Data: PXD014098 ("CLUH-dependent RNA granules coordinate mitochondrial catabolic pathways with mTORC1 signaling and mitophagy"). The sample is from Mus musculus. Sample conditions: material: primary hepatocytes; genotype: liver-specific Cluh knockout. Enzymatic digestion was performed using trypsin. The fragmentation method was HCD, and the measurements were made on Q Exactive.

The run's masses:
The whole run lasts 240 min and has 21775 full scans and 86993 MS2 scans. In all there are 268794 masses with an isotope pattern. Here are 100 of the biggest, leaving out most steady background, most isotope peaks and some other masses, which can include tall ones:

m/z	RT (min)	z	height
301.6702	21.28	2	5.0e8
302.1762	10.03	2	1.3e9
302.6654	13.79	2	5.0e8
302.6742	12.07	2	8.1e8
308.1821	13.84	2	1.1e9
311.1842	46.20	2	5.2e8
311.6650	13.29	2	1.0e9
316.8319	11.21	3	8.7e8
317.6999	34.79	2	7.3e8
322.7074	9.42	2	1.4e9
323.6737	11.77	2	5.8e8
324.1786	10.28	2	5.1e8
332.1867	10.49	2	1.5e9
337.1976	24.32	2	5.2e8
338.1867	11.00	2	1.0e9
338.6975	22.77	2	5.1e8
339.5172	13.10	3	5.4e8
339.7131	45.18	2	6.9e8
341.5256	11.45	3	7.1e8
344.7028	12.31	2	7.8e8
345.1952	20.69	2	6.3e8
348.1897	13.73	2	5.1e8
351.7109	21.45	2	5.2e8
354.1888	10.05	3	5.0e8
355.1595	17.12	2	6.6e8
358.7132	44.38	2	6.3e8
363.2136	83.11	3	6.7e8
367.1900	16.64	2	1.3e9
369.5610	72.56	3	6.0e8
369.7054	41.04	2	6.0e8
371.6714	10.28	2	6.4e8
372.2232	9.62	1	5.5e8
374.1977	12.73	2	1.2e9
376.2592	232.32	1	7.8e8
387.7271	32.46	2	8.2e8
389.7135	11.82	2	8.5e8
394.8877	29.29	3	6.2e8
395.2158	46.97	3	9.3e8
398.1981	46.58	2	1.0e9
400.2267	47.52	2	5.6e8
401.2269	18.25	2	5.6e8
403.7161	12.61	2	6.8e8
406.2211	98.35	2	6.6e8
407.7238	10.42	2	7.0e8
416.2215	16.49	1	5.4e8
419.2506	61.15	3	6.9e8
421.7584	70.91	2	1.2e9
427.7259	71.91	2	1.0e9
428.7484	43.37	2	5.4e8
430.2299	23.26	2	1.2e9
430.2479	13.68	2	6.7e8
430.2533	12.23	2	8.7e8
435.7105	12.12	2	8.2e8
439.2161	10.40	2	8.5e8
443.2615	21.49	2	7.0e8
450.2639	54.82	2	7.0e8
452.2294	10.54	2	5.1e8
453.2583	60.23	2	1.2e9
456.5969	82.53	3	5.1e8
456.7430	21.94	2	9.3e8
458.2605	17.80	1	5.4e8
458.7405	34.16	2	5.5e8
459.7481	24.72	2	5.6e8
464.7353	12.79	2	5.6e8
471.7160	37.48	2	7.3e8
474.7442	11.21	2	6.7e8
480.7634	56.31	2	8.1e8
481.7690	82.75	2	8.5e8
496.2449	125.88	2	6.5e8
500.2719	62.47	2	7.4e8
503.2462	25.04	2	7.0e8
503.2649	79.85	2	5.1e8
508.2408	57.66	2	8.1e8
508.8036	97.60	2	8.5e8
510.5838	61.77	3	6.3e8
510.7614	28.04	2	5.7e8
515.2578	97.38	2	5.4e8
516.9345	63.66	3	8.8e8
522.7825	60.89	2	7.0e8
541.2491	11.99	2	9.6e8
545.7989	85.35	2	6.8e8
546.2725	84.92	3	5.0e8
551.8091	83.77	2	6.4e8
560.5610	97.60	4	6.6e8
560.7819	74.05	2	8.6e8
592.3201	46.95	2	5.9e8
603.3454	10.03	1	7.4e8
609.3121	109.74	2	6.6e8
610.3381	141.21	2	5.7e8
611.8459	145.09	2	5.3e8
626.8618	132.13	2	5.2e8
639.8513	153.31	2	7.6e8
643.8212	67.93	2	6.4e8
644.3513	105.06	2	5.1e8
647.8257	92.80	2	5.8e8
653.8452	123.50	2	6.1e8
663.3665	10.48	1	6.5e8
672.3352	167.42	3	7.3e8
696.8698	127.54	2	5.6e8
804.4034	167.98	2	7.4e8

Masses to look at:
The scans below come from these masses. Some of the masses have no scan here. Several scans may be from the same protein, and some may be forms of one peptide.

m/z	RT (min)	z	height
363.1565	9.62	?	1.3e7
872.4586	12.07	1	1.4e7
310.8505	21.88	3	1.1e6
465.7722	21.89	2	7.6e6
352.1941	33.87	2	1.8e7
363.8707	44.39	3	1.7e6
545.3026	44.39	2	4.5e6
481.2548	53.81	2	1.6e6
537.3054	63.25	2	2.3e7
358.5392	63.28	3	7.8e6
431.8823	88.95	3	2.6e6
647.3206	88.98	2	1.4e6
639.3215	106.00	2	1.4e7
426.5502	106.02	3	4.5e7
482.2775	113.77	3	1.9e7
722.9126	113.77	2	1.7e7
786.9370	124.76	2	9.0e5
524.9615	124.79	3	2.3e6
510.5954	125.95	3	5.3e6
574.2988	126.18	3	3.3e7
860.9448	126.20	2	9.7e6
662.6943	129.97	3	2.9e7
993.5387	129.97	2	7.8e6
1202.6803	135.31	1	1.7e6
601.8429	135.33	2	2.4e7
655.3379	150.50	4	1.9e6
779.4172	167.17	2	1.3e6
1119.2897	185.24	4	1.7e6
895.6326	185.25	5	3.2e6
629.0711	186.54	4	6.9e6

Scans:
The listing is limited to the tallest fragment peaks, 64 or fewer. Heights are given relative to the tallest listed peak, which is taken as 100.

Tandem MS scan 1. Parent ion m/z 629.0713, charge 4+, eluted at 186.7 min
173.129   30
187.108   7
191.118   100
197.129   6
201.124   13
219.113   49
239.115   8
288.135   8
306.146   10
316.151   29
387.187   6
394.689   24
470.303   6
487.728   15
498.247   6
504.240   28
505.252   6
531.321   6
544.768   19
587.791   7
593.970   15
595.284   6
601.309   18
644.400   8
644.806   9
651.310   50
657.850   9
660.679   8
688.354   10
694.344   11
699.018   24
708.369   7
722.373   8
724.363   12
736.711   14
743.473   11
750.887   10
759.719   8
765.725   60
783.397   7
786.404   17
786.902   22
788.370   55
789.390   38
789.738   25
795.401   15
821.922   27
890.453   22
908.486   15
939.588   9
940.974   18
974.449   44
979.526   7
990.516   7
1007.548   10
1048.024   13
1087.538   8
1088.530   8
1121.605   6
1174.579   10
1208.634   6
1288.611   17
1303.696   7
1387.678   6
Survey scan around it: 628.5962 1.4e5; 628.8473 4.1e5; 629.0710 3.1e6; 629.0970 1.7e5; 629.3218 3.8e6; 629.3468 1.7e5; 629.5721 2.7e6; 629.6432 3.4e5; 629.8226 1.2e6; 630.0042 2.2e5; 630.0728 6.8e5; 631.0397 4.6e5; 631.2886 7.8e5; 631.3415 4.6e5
Peak labels: 173.129 int. SL-CO, 191.118 a2+, 201.124 int. SL, 219.113 b2+, 239.115 int. TH, 288.135 b3-H2O+, 306.146 b3+, 316.151 int. SLD, 387.187 int. ASLD, 394.689 y7++, 487.728 y8++, 498.247 b10-H2O++, 504.240 y5+, 587.791 y10++, 593.970 y16+++, 644.806 y11++, 651.310 y6+, 660.679 y18+++, 694.344 y12++, 699.018 y19+++, 736.711 y20+++, 750.887 y13++, 765.725 y21+++, 786.404 y14++, 786.902 y14++ isotope, 788.370 y7+, 821.922 y15++, 890.453 y16++, 940.974 y17++, 974.449 y8+, 990.516 y18++, 1048.024 y19++, 1087.538 y9+, 1288.611 y11+, 1387.678 y12+
Rank 1: FASLDVTHAALVNSLWHFGGNEK (firm)

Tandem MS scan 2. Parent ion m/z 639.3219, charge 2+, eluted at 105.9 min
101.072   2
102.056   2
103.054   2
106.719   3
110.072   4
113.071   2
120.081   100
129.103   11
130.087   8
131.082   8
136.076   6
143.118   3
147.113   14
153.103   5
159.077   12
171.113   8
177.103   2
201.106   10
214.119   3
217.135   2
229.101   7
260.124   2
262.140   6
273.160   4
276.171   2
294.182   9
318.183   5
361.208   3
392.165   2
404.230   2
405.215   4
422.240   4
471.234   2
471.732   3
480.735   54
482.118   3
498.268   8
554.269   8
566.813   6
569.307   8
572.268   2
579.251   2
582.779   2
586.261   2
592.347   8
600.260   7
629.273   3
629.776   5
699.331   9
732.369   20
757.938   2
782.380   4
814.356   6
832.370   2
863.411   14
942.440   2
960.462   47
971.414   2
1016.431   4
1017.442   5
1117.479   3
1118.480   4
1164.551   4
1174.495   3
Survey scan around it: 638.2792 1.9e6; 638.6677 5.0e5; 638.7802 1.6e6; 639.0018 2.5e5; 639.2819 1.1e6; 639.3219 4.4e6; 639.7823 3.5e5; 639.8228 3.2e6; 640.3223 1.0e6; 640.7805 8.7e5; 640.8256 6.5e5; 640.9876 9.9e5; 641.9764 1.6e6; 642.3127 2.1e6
Peak labels: 110.072 immonium H, 120.081 immonium F, 129.103 y1-H2O+, 130.087 y1-NH3+, 136.076 immonium Y, 143.118 a2+, 147.113 y1+, 153.103 b2-H2O+, 171.113 b2+, 201.106 int. PM-CO, 229.101 int. PM, 262.140 y2+, 318.183 b3+, 361.208 y3+, 392.165 int. PMY, 471.234 int. YAHV, 471.732 y8-H2O++, 480.735 y8++, 498.268 y4+, 554.269 y9++, 569.307 y5+, 582.779 y10++, 600.260 int. PMYAH, 699.331 int. PMYAHV, 732.369 y6+, 863.411 y7+, 960.462 y8+, 1164.551 y10+
Rank 1: LGFPMYAHVDK (firm)

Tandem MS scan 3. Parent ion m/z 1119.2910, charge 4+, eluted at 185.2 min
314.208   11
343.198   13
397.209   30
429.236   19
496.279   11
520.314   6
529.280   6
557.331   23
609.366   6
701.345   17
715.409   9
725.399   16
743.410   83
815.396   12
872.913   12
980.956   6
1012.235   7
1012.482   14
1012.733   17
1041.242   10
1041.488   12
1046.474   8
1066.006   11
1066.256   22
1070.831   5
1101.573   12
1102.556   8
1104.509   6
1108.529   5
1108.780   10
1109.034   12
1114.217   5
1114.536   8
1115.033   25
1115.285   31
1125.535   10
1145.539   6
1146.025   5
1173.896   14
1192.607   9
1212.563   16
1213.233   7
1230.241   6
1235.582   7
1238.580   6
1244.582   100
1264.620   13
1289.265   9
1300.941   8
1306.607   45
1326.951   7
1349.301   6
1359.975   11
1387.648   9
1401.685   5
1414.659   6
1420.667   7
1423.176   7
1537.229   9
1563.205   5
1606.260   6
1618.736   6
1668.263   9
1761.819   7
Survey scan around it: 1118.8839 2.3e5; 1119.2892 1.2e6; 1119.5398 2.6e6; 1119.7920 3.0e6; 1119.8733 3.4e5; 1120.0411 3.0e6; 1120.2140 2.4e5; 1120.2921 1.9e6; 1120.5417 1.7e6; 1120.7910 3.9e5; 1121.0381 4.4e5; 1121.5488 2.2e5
Peak labels: 314.208 b3+, 343.198 int. VDK, 397.209 y3+, 429.236 b4+, 496.279 y4+, 529.280 int. VDKW, 557.331 b5+, 609.366 y5+, 701.345 y11++, 725.399 b6-H2O+, 743.410 b6+, 815.396 y13++, 872.913 y14++, 980.956 y16++, 1046.474 y17++, 1070.831 b27+++, 1102.556 b9+, 1115.033 prec-NH3++++, 1115.285 prec-NH3++++ isotope, 1173.896 y29+++, 1244.582 y31+++, 1264.620 y10+, 1289.265 b32+++, 1306.607 y32+++, 1326.951 b33+++, 1349.301 y33+++, 1359.975 b34+++, 1387.648 y34+++, 1401.685 y11+, 1414.659 b24-NH3++, 1420.667 y35+++, 1423.176 b24++, 1537.229 b26++
Rank 1: TLVDKWPDFNTVVIRPQEEDMTDDLDHYNNTYLVYSK (good)

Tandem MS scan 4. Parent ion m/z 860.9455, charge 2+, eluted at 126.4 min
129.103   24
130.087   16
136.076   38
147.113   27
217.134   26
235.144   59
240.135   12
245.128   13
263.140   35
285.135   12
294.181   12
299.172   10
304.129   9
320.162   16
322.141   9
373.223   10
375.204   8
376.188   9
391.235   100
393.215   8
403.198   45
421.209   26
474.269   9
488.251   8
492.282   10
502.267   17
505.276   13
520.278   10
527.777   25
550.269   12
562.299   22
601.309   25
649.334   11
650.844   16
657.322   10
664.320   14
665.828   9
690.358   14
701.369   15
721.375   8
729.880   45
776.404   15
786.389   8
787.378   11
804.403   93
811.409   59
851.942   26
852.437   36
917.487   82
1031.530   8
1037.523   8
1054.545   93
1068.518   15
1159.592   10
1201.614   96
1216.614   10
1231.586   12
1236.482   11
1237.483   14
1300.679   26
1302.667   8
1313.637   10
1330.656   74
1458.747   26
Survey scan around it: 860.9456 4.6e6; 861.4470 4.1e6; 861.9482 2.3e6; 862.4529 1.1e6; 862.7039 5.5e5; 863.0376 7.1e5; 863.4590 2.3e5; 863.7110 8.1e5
Peak labels: 129.103 y1-H2O+, 130.087 y1-NH3+, 136.076 immonium Y, 147.113 y1+, 235.144 a2+, 245.128 b2-H2O+, 263.140 b2+, 285.135 int. FH, 294.181 y2+, 304.129 int. YGT-H2O, 320.162 b3+, 322.141 int. YGT, 373.223 y3-H2O+, 391.235 y3+, 393.215 a4+, 403.198 b4-H2O+, 421.209 b4+, 488.251 y4-NH3+, 492.282 a5+, 502.267 b5-H2O+, 505.276 y4+, 520.278 b5+, 527.777 y9++, 562.299 y5+, 601.309 y10++, 649.334 b6-H2O+, 650.844 y11++, 657.322 b12-NH3++, 665.828 b12++, 690.358 y6+, 701.369 y12++, 729.880 y13++, 786.389 b7-H2O+, 787.378 y7-NH3+, 804.403 b7+, 811.409 y14++, 851.942 prec-H2O++, 852.437 prec-NH3++, 917.487 b8+, 1031.530 b9+, 1037.523 y9-NH3+, 1054.545 y9+, 1159.592 b10+, 1201.614 y10+, 1216.614 b11+, 1300.679 y11+, 1302.667 a12+, 1313.637 b12-NH3+, 1330.656 b12+, 1458.747 y13+
Rank 1: VYGTVFHINQGNPFK (firm)

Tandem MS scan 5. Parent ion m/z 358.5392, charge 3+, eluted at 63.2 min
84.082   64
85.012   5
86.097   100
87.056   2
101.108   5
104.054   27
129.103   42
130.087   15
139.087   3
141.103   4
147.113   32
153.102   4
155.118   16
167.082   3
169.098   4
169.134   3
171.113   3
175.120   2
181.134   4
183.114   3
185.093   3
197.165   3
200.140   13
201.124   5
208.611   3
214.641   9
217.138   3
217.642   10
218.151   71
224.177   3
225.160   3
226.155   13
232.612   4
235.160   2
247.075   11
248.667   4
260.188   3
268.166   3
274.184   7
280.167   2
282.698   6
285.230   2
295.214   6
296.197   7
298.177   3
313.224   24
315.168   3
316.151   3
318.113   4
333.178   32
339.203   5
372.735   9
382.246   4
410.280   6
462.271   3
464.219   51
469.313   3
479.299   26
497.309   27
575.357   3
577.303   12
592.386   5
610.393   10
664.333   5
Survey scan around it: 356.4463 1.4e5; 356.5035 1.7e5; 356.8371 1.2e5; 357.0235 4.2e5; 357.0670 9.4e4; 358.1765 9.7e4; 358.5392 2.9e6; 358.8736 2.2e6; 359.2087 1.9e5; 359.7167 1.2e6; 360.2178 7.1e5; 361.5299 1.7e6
Peak labels: 84.082 immonium K-NH3, 86.097 immonium L/I, 101.108 a1+, 104.054 immonium M, 129.103 y1-H2O+, 130.087 y1-NH3+, 141.103 int. AP-CO, 147.113 y1+, 167.082 int. PS-H2O, 169.098 int. AP, 185.093 int. PS, 200.140 y2-H2O+, 201.124 y2-NH3+, 218.151 y2+, 224.177 b2-H2O+, 225.160 b2-NH3+, 232.612 y4++, 247.075 int. MD, 280.167 int. PSL-H2O, 285.230 a3+, 295.214 b3-H2O+, 296.197 b3-NH3+, 298.177 int. PSL, 313.224 b3+, 315.168 y3-H2O+, 316.151 y3-NH3+, 318.113 int. MDA, 333.178 y3+, 410.280 b4+, 464.219 y4+, 469.313 a5+, 479.299 b5-H2O+, 497.309 b5+, 577.303 y5+, 592.386 b6-H2O+, 610.393 b6+, 664.333 y6+
Rank 1: KLAPSLMDAK (firm)

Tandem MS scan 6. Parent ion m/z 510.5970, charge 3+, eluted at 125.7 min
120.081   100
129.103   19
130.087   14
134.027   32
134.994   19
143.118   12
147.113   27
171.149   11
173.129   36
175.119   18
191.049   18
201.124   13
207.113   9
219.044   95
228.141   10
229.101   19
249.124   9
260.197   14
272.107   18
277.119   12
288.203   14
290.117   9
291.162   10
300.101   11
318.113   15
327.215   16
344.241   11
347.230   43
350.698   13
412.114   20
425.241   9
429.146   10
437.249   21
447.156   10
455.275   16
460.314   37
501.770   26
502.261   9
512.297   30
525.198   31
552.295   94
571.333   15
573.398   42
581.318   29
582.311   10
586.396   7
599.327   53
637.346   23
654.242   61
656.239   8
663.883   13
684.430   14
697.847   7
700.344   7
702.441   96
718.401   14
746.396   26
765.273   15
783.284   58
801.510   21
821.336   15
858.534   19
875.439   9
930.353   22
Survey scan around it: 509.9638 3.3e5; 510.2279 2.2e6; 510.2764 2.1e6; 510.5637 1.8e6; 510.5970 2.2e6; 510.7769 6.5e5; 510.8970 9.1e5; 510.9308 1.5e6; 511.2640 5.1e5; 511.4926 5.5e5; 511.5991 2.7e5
Peak labels: no ion series assigned
Rank 1: unidentified

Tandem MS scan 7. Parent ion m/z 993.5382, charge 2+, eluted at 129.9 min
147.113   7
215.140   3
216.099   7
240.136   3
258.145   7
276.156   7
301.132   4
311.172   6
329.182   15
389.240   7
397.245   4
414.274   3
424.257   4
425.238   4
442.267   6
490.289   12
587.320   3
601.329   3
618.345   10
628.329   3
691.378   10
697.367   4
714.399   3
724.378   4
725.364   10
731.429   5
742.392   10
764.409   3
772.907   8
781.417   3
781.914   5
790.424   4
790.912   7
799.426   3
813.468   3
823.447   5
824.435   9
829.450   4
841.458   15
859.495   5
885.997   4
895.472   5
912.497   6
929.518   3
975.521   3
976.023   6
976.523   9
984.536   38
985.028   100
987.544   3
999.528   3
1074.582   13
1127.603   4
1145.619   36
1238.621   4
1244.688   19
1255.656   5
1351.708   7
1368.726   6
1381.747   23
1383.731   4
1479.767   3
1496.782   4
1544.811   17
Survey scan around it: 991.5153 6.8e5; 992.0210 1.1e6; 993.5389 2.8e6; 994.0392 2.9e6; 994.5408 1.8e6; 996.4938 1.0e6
Peak labels: 147.113 y1+, 215.140 int. TL, 216.099 b2+, 258.145 y2-H2O+, 276.156 y2+, 301.132 int. YH, 311.172 b3-H2O+, 329.182 b3+, 389.240 y3+, 414.274 a4+, 424.257 b4-H2O+, 425.238 b4-NH3+, 442.267 b4+, 490.289 y4+, 587.320 b5-H2O+, 618.345 y5+, 628.329 b11++, 691.378 y12++, 714.399 y6-NH3+, 724.378 b6-H2O+, 725.364 b6-NH3+, 731.429 y6+, 742.392 b6+, 772.907 y13++, 790.424 b14-H2O++, 790.912 b14-NH3++, 799.426 b14++, 813.468 a7+, 823.447 b7-H2O+, 824.435 b7-NH3+, 829.450 y14++, 841.458 b7+, 859.495 y7+, 885.997 y15++, 895.472 b8-NH3+, 912.497 b8+, 929.518 y16++, 984.536 prec-H2O++, 985.028 prec-NH3++, 987.544 y8+, 999.528 b9+, 1074.582 y9+, 1145.619 y10+, 1238.621 b11-NH3+, 1244.688 y11+, 1255.656 b11+, 1351.708 b12-NH3+, 1368.726 b12+, 1381.747 y12+, 1479.767 b13-NH3+, 1496.782 b13+, 1544.811 y13+
Rank 1: QSLIYHVASQQIQTLEK (firm)

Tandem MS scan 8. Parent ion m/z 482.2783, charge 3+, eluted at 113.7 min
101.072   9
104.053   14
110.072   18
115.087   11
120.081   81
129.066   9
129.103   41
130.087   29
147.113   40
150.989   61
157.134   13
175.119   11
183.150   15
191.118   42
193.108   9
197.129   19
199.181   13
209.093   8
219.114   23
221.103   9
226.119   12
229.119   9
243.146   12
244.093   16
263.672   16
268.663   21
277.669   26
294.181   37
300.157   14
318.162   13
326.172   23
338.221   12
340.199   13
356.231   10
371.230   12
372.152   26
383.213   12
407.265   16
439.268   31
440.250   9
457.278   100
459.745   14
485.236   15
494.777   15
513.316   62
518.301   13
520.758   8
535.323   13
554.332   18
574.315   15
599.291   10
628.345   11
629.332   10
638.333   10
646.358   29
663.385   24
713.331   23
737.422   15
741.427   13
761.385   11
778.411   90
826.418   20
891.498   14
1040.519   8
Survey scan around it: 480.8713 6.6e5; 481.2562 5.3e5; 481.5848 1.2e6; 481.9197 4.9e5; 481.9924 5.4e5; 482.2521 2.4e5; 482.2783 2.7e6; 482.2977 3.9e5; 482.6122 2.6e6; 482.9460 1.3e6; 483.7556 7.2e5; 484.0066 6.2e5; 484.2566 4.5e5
Peak labels: 101.072 immonium Q, 120.081 immonium F, 129.103 y1-H2O+, 130.087 y1-NH3+, 147.113 y1+, 226.119 b2-NH3+, 229.119 int. LD, 243.146 b2+, 244.093 int. DQ, 268.663 b5-H2O++, 277.669 b5++, 294.181 y2+, 326.172 int. PLD, 338.221 b3-H2O+, 356.231 b3+, 372.152 int. DQQ, 383.213 b7-NH3++, 407.265 y3+, 439.268 b4-H2O+, 440.250 b4-NH3+, 457.278 b4+, 485.236 int. LDQQ, 494.777 y8++, 518.301 y4-NH3+, 535.323 y4+, 554.332 b5+, 646.358 y5-NH3+, 663.385 y5+, 761.385 y6-NH3+, 778.411 y6+, 891.498 y7+
Rank 1: NKLTPLDQQLFK (firm)
Likely interfering peptide: AFALDVINSAHER/3 at m/z 481.58, with 175.119 y1+, 219.114 b2+, 599.291 y5+, 713.331 y6+, 826.418 y7+, 1040.519 y9+

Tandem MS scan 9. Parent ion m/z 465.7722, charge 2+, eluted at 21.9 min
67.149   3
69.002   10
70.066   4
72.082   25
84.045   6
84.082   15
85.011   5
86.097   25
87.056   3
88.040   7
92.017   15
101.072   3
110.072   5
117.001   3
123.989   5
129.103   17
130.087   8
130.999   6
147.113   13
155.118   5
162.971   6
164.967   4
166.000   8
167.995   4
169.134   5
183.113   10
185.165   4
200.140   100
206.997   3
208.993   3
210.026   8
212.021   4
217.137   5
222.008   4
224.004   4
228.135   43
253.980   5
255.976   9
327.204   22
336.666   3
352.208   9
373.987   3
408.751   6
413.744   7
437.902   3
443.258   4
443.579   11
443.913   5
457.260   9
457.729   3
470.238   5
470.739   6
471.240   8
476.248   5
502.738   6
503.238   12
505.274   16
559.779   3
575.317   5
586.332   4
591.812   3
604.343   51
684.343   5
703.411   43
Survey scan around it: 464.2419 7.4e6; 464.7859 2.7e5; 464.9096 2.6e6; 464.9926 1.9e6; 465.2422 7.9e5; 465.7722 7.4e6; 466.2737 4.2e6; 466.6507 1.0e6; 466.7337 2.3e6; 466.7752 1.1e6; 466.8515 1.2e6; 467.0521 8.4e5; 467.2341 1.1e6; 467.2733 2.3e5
Peak labels: 72.082 immonium V, 84.082 immonium K-NH3, 86.097 immonium L/I, 87.056 a1+, 129.103 y1-H2O+, 130.087 y1-NH3+, 147.113 y1+, 200.140 a2+, 228.135 b2+, 327.204 b3+, 352.208 y6++, 408.751 y7++, 457.260 prec-NH3++, 505.274 y4+, 586.332 y5-H2O+, 604.343 y5+, 703.411 y6+
Rank 1: NLVVSRN(+0.98)K (firm)

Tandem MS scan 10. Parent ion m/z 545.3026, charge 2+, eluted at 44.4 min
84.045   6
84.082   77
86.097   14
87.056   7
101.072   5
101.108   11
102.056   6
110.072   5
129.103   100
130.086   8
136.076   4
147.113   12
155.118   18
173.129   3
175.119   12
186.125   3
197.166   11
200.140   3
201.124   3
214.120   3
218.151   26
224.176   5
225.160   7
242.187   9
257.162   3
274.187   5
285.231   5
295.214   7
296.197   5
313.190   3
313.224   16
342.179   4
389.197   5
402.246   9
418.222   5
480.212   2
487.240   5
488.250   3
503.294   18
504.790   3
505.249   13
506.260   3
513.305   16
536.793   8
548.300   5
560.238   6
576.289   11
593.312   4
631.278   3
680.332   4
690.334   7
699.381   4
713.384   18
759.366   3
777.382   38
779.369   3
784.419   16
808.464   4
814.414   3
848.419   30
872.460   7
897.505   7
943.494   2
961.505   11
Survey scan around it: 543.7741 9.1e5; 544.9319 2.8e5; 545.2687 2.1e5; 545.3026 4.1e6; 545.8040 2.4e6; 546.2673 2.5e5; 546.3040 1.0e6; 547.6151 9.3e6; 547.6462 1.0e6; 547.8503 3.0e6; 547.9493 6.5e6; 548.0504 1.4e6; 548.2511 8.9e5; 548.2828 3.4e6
Compared with scan 5, the neutral mass is about 15.99 Da heavier. Shared peaks include that scan's b3+, y1+ and y2+. Shifted by that mass: that scan's y4+ to 480.212, y6+ to 680.332.
Peak labels: 84.082 immonium K-NH3, 86.097 immonium L/I, 101.108 a1+, 129.103 y1-H2O+, 130.086 y1-NH3+, 147.113 y1+, 200.140 y2-H2O+, 201.124 y2-NH3+, 218.151 y2+, 224.176 b2-H2O+, 225.160 b2-NH3+, 242.187 b2+, 285.231 a3+, 295.214 b3-H2O+, 296.197 b3-NH3+, 313.224 b3+, 389.197 y7++, 480.212 y4+, 513.305 prec-CH4SO++, 536.793 prec-NH3++, 560.238 int. PSLM(+15.99)D, 631.278 int. PSLM(+15.99)DA, 680.332 y6+, 713.384 y7-CH4SO+, 759.366 y7-H2O+, 777.382 y7+, 784.419 y8-CH4SO+, 808.464 b8-CH4SO+, 848.419 y8+, 872.460 b8+, 897.505 y9-CH4SO+, 943.494 b9+, 961.505 y9+
Rank 1: KLAPSLM(+15.99)DAK (firm)

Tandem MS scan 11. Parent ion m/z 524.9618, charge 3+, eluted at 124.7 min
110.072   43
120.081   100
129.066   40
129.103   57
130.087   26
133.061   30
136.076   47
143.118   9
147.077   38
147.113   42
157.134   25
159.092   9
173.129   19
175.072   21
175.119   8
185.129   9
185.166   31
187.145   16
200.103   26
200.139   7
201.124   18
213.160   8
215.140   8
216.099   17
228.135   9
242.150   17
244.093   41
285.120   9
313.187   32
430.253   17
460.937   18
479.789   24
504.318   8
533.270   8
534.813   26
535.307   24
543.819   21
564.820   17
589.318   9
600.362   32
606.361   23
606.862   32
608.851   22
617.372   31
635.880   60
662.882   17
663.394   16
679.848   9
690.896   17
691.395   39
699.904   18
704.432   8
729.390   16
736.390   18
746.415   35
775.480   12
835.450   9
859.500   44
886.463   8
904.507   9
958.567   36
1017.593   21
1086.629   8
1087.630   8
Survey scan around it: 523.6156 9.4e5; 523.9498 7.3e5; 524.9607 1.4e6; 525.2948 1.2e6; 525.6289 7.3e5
Peak labels: 129.103 y1-H2O+, 130.087 y1-NH3+, 147.077 a2+, 147.113 y1+, 175.072 b2+, 200.139 y3-NH3++, 285.120 b3-H2O+, 313.187 int. QAL, 430.253 y7++, 479.789 y8++, 534.813 y9-H2O++, 535.307 y9-NH3++, 543.819 y9++, 600.362 y10++, 617.372 y5+, 635.880 y11++, 690.896 y12-H2O++, 691.395 y12-NH3++, 699.904 y12++, 729.390 y6-NH3+, 746.415 y6+, 859.500 y7+, 958.567 y8+, 1086.629 y9+, 1087.630 y9+ isotope
Rank 1: SSQALQVLENSLRK (firm)

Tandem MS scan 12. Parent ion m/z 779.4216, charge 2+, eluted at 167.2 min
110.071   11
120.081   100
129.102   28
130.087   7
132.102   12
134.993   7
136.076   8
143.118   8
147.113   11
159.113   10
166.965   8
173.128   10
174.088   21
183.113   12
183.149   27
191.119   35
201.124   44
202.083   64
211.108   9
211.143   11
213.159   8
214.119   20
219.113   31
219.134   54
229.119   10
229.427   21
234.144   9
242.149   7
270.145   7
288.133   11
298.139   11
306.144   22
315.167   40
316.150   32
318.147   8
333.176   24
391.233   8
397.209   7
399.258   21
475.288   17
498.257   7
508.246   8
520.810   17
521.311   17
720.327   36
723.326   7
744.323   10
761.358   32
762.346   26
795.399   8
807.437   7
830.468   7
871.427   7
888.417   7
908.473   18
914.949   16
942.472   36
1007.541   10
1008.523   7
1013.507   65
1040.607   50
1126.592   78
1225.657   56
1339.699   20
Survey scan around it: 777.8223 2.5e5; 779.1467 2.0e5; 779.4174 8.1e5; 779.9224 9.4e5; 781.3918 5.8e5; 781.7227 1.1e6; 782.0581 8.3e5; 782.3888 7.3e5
Relative to scan 1, the neutral mass is about 955.43 Da lighter. The peaks in common include that scan's b2+ and b3+. Moved by the same mass: scan 1's y11+ to 333.176 (y3+ here).
Peak labels: 110.071 immonium H, 120.081 immonium F, 132.102 y1+, 174.088 int. NS-CO, 191.119 a2+, 201.124 y2-H2O+, 202.083 int. NS, 213.159 int. LV, 214.119 int. VN, 219.113 b2+, 219.134 y2+, 229.119 int. LD, 288.133 b3-H2O+, 306.144 b3+, 315.167 y3-H2O+, 316.150 y3-NH3+, 333.176 y3+, 498.257 b10-H2O++, 807.437 y8-NH3+, 871.427 b8+, 908.473 y9-NH3+, 942.472 b9+, 1007.541 y10-NH3+, 1013.507 b10+, 1126.592 b11+, 1225.657 b12+, 1339.699 b13+
Rank 1: FASLDVTHAALVNSL (firm)

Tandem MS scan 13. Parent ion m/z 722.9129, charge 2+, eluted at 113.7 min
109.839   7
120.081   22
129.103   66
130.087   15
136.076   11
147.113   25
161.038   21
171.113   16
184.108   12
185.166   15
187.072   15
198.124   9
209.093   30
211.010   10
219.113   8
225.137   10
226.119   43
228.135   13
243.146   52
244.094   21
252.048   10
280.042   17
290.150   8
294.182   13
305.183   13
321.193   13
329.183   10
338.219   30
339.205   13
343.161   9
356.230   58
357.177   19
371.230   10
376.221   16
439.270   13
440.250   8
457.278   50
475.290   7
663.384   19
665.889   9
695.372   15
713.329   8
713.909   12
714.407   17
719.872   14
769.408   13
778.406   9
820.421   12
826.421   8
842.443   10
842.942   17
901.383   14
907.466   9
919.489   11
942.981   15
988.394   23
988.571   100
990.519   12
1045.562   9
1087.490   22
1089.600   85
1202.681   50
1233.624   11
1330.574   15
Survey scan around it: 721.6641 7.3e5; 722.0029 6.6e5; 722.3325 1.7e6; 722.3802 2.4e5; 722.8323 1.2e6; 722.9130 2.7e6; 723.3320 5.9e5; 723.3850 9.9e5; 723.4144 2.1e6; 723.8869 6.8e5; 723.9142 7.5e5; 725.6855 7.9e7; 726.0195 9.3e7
The same neutral mass as scan 8, at another charge and at about the same time. The peaks in common include that scan's b2+, b3+, b4+, y1+, y2+, y5+ and y6+.
Peak labels: 120.081 immonium F, 129.103 y1-H2O+, 130.087 y1-NH3+, 147.113 y1+, 225.137 b2-H2O+, 226.119 b2-NH3+, 243.146 b2+, 244.094 int. DQ, 294.182 y2+, 338.219 b3-H2O+, 339.205 b3-NH3+, 356.230 b3+, 357.177 int. LDQ, 439.270 b4-H2O+, 440.250 b4-NH3+, 457.278 b4+, 663.384 y5+, 665.889 y11++, 695.372 int. PLDQQL, 713.909 prec-H2O++, 714.407 prec-H2O++ isotope, 778.406 y6+, 1089.600 y9+, 1202.681 y10+
Rank 1: NKLTPLDQQLFK (firm)

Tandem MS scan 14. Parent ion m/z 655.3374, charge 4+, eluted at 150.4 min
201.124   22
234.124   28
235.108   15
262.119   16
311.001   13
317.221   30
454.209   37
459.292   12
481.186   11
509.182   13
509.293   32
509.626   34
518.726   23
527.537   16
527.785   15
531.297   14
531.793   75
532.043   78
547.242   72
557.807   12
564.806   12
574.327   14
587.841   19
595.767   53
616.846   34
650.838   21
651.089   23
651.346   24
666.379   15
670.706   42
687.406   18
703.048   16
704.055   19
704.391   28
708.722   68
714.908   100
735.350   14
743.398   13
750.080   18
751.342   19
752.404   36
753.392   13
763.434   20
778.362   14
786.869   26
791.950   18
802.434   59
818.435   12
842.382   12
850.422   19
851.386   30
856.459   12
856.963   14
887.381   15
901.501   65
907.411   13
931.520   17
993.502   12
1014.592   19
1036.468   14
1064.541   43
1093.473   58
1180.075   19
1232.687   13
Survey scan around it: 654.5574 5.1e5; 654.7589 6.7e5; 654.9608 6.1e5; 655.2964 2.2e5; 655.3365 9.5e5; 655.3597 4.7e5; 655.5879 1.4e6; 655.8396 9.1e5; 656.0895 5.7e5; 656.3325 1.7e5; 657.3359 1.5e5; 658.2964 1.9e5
Peak labels: 201.124 int. VT, 317.221 y3+, 454.209 b7++, 481.186 a4+, 509.182 b4+, 509.293 y14+++, 509.626 y14+++ isotope, 518.726 b8++, 547.242 b9++, 557.807 y10-NH3++, 595.767 b10++, 616.846 y11++, 650.838 prec-H2O++++, 651.089 prec-NH3++++, 666.379 y12++, 704.055 y19+++, 704.391 y19+++ isotope, 714.908 y13++, 735.350 b13-H2O++, 763.434 y14++, 778.362 b6+, 791.950 y15++, 818.435 y7+, 856.459 y16++, 856.963 y16++ isotope, 907.411 b7+, 931.520 y8+, 1093.473 b9+, 1180.075 b21++, 1232.687 y11+
Rank 1: C(+39.99)DLHRLEEGPPVTTVLTREDGLK (fair)

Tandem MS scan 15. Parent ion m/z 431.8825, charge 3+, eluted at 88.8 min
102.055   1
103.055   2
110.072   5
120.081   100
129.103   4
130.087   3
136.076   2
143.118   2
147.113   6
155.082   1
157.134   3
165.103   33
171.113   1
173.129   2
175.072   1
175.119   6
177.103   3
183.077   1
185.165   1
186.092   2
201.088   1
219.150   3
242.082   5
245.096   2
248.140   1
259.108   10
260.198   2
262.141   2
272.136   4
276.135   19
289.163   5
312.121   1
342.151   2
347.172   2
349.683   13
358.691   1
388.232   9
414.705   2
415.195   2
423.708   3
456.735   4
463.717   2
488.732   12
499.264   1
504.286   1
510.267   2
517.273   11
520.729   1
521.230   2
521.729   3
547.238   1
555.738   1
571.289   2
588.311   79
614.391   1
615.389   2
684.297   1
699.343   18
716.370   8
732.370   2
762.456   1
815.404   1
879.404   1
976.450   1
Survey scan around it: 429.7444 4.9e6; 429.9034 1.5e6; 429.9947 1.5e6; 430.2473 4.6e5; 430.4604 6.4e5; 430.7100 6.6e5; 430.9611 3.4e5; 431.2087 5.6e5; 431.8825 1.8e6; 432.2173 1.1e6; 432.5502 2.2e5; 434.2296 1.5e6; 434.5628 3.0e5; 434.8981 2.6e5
Against scan 2, the neutral mass is about 16.00 Da heavier. The peaks in common include that scan's b2+, y1+, y2+ and y6+. Shifted by that mass, divided by the ion's charge: scan 2's y7+ to 879.404, y8+ to 976.450, y8++ to 488.732.
Peak labels: 110.072 immonium H, 120.081 immonium F, 129.103 y1-H2O+, 130.087 y1-NH3+, 136.076 immonium Y, 143.118 a2+, 147.113 y1+, 171.113 b2+, 262.141 y2+, 456.735 y8-CH4SO++, 488.732 y8++, 732.370 y6+, 815.404 y7-CH4SO+, 879.404 y7+, 976.450 y8+
Rank 1: LGFPM(+15.99)YAHVDK (firm)

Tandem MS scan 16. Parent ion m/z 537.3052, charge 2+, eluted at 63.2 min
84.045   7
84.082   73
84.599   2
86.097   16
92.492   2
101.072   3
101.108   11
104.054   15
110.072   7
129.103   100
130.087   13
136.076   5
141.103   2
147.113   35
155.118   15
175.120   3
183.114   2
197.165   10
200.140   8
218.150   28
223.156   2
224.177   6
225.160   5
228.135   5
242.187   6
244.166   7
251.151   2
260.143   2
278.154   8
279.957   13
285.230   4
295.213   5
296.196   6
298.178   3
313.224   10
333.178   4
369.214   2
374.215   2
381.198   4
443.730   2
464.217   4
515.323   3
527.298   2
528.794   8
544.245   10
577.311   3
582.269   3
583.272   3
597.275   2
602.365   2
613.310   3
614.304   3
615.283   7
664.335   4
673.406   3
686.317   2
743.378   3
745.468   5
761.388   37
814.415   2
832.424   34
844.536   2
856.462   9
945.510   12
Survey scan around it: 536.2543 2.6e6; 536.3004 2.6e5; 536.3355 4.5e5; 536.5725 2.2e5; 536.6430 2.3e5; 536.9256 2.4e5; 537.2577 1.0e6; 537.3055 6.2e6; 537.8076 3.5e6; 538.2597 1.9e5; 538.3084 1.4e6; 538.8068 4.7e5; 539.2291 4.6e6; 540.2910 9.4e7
The same neutral mass as scan 5, in a different charge state and at about the same time. Shared peaks include that scan's b3+, y1+, y2+, y3+, y4+ and y6+.
Peak labels: 84.082 immonium K-NH3, 86.097 immonium L/I, 101.108 a1+, 104.054 immonium M, 129.103 y1-H2O+, 130.087 y1-NH3+, 147.113 y1+, 200.140 y2-H2O+, 218.150 y2+, 224.177 b2-H2O+, 225.160 b2-NH3+, 242.187 b2+, 285.230 a3+, 295.213 b3-H2O+, 296.196 b3-NH3+, 298.178 int. PSL, 313.224 b3+, 333.178 y3+, 369.214 int. LAPS, 381.198 y7++, 464.217 y4+, 528.794 prec-NH3++, 544.245 int. PSLMD, 615.283 int. PSLMDA, 664.335 y6+, 743.378 y7-H2O+, 761.388 y7+, 814.415 y8-H2O+, 832.424 y8+, 856.462 b8+, 945.510 y9+
Rank 1: KLAPSLMDAK (firm)

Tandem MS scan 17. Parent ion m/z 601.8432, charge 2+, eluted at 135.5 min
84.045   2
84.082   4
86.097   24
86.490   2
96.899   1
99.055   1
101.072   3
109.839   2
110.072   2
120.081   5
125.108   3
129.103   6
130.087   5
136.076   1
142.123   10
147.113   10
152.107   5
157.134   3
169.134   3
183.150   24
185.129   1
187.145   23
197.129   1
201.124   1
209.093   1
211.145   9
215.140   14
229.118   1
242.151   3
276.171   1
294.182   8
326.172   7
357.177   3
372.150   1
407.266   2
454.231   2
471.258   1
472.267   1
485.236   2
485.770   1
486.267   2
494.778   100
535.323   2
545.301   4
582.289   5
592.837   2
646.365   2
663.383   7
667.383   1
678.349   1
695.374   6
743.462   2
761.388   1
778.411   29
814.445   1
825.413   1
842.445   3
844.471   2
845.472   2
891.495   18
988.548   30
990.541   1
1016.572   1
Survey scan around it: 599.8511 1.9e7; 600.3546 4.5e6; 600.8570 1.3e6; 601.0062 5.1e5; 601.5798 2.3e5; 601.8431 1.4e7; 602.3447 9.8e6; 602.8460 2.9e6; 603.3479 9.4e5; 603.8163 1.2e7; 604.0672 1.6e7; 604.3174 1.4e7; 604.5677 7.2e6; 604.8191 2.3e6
Against scan 13, this peptide measures about 242.14 Da lighter. Shared peaks include that scan's y1+, y2+, y5+ and y6+. Shifted by that mass: scan 13's b4+ to 215.140 (b2+ here).
Peak labels: 84.045 immonium Q-NH3, 84.082 immonium K-NH3, 86.097 immonium L/I, 101.072 immonium Q, 120.081 immonium F, 129.103 y1-H2O+, 130.087 y1-NH3+, 147.113 y1+, 183.150 int. PL-CO, 187.145 a2+, 197.129 b2-H2O+, 201.124 int. LD-CO, 211.145 int. PL, 215.140 b2+, 229.118 int. LD, 242.151 int. QL, 276.171 y2-H2O+, 294.182 y2+, 326.172 int. PLD, 357.177 int. LDQ, 372.150 int. DQQ, 407.266 y3+, 454.231 int. PLDQ, 485.236 int. LDQQ, 485.770 y8-H2O++, 486.267 y8-NH3++, 494.778 y8++, 535.323 y4+, 545.301 y9++, 582.289 int. PLDQQ, 592.837 prec-H2O++, 663.383 y5+, 695.374 int. PLDQQL, 761.388 y6-NH3+, 778.411 y6+, 891.495 y7+, 988.548 y8+
Rank 1: LTPLDQQLFK (firm)

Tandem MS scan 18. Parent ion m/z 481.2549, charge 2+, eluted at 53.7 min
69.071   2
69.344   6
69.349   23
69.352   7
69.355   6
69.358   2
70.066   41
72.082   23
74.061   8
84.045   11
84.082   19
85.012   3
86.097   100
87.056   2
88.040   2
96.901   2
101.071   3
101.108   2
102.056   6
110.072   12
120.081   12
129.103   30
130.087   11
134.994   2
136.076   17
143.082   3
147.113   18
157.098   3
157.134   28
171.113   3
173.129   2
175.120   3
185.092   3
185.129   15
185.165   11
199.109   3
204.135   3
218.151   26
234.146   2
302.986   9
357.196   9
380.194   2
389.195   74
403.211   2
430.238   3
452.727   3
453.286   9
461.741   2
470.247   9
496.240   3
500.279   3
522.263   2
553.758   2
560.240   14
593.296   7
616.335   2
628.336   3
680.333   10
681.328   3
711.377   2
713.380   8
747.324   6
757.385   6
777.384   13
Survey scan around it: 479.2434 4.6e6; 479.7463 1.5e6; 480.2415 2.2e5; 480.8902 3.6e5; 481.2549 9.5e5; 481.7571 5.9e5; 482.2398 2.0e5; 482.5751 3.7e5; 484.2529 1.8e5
Against scan 10, the neutral mass is about 128.10 Da lighter. The peaks in common include that scan's y1+, y2+, y6+, y7+ and y7++. Moved by the same mass: that scan's b3+ to 185.129 (b2+ here).
Peak labels: 70.066 immonium P, 84.082 immonium K-NH3, 86.097 immonium L/I, 88.040 immonium D, 101.108 immonium K, 129.103 y1-H2O+, 130.087 y1-NH3+, 147.113 y1+, 157.098 int. PS-CO, 157.134 a2+, 185.092 int. PS, 185.129 b2+, 218.151 y2+, 357.196 y7-CH4SO++, 380.194 y7-H2O++, 389.195 y7++, 560.240 int. PSLM(+15.99)D, 593.296 y5+, 616.335 y6-CH4SO+, 680.333 y6+, 713.380 y7-CH4SO+, 777.384 y7+
Rank 1: LAPSLM(+15.99)DAK (firm)

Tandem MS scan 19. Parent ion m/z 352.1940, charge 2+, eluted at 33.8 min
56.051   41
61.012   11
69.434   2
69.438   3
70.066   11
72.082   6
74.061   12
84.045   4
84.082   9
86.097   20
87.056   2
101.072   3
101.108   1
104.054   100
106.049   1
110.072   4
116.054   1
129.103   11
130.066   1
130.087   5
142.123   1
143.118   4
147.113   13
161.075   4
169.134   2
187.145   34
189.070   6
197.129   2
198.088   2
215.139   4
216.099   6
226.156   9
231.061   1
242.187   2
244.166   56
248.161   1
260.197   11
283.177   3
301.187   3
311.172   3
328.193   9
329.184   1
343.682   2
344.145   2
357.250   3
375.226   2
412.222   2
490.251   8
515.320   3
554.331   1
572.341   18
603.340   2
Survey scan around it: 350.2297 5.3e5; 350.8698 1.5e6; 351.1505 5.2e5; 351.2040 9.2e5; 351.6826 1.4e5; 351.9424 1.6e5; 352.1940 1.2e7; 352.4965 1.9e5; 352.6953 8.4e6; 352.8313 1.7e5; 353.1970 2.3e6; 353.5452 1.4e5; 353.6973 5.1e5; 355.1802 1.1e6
Peak labels: 70.066 immonium P, 74.061 immonium T, 84.082 immonium K-NH3, 86.097 immonium L/I, 101.108 immonium K, 104.054 immonium M, 129.103 y1-H2O+, 130.087 y1-NH3+, 147.113 y1+, 161.075 a2+, 187.145 int. TL-CO, 189.070 b2+, 197.129 int. TL-H2O, 198.088 int. GGT-H2O, 215.139 int. TL, 216.099 int. GGT, 226.156 y2-H2O+, 244.166 y2+, 329.184 int. GGTL, 343.682 prec-NH3++, 357.250 y3+, 515.320 y5+, 554.331 y6-H2O+, 572.341 y6+
Rank 1: MGGTLPK (firm)

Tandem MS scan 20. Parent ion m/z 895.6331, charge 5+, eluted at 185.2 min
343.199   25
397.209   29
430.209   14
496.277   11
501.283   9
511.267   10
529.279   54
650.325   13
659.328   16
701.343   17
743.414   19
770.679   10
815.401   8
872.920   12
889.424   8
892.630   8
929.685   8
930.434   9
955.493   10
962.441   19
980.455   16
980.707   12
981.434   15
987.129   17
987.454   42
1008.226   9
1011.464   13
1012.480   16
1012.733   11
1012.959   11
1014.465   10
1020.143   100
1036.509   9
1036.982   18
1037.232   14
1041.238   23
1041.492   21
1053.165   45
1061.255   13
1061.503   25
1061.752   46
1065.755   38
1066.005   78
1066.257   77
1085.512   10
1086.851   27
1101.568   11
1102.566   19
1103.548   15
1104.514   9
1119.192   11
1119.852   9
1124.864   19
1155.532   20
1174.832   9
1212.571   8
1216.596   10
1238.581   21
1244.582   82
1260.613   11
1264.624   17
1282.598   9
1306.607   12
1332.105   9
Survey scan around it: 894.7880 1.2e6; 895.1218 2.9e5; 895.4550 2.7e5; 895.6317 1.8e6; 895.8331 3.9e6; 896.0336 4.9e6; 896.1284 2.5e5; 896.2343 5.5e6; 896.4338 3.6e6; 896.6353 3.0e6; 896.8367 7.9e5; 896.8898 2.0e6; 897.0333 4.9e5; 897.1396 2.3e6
The same neutral mass as scan 3, in a different charge state and at about the same time. Shared peaks include that scan's y3+, y4+, y10+, y11++, y13++, y14++, y31+++ and y32+++.
Peak labels: 343.199 int. VDK, 397.209 y3+, 430.209 int. DKW, 496.277 y4+, 511.267 int. RPQE, 529.279 int. VDKW, 650.325 b11-H2O++, 659.328 b11++, 701.343 y11++, 743.414 b6+, 815.401 y13++, 872.920 y14++, 930.434 y15++, 955.493 b8+, 987.129 y24+++, 1020.143 y25+++, 1053.165 y26+++, 1086.851 y27+++, 1101.568 y9+, 1102.566 b9+, 1124.864 y28+++, 1216.596 b10+, 1244.582 y31+++, 1264.624 y10+, 1306.607 y32+++
Rank 1: TLVDKWPDFNTVVIRPQEEDMTDDLDHYNNTYLVYSK (good)

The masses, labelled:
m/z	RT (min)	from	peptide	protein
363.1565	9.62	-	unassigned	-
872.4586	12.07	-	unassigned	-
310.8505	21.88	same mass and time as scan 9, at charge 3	NLVVSRN(+0.98)K	Keg1
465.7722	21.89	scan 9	NLVVSRN(+0.98)K	Keg1
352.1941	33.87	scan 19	MGGTLPK	Keg1
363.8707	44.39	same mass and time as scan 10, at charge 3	KLAPSLM(+15.99)DAK	Keg1
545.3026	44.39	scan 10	KLAPSLM(+15.99)DAK	Keg1
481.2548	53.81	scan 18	LAPSLM(+15.99)DAK	Keg1
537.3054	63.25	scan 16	KLAPSLMDAK	Keg1
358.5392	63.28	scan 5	KLAPSLMDAK	Keg1
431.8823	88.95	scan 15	LGFPM(+15.99)YAHVDK	Keg1
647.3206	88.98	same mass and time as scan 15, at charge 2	LGFPM(+15.99)YAHVDK	Keg1
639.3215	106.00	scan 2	LGFPMYAHVDK	Keg1
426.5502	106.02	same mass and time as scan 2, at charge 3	LGFPMYAHVDK	Keg1
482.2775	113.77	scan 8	NKLTPLDQQLFK	Keg1
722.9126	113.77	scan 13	NKLTPLDQQLFK	Keg1
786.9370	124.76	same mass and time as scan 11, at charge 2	SSQALQVLENSLRK	Keg1
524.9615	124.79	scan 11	SSQALQVLENSLRK	Keg1
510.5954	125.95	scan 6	unassigned	-
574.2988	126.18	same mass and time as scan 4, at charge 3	VYGTVFHINQGNPFK	Keg1
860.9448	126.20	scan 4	VYGTVFHINQGNPFK	Keg1
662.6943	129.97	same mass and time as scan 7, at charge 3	QSLIYHVASQQIQTLEK	Keg1
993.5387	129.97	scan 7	QSLIYHVASQQIQTLEK	Keg1
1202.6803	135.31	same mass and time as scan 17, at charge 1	LTPLDQQLFK	Keg1
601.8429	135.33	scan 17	LTPLDQQLFK	Keg1
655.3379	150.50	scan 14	C(+39.99)DLHRLEEGPPVTTVLTREDGLK (uncertain)	Pdha1, if the peptide is right
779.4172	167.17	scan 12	FASLDVTHAALVNSL	Keg1
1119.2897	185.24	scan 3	TLVDKWPDFNTVVIRPQEEDMTDDLDHYNNTYLVYSK	Keg1
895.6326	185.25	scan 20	TLVDKWPDFNTVVIRPQEEDMTDDLDHYNNTYLVYSK	Keg1
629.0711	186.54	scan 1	FASLDVTHAALVNSLWHFGGNEK	Keg1

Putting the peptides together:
- Scans 1, 2, 3, 4, 5, 7, 8, 9, 10, 11, 12, 13, 15, 16, 17, 18, 19 and 20: 13 peptides of Glycine N-acyltransferase-like protein Keg1 (Keg1, Q9DCY0). These scans cover residues 6-19, 27-41, 44-80, 141-191, 229-235 and 239-266 of its 295 residues.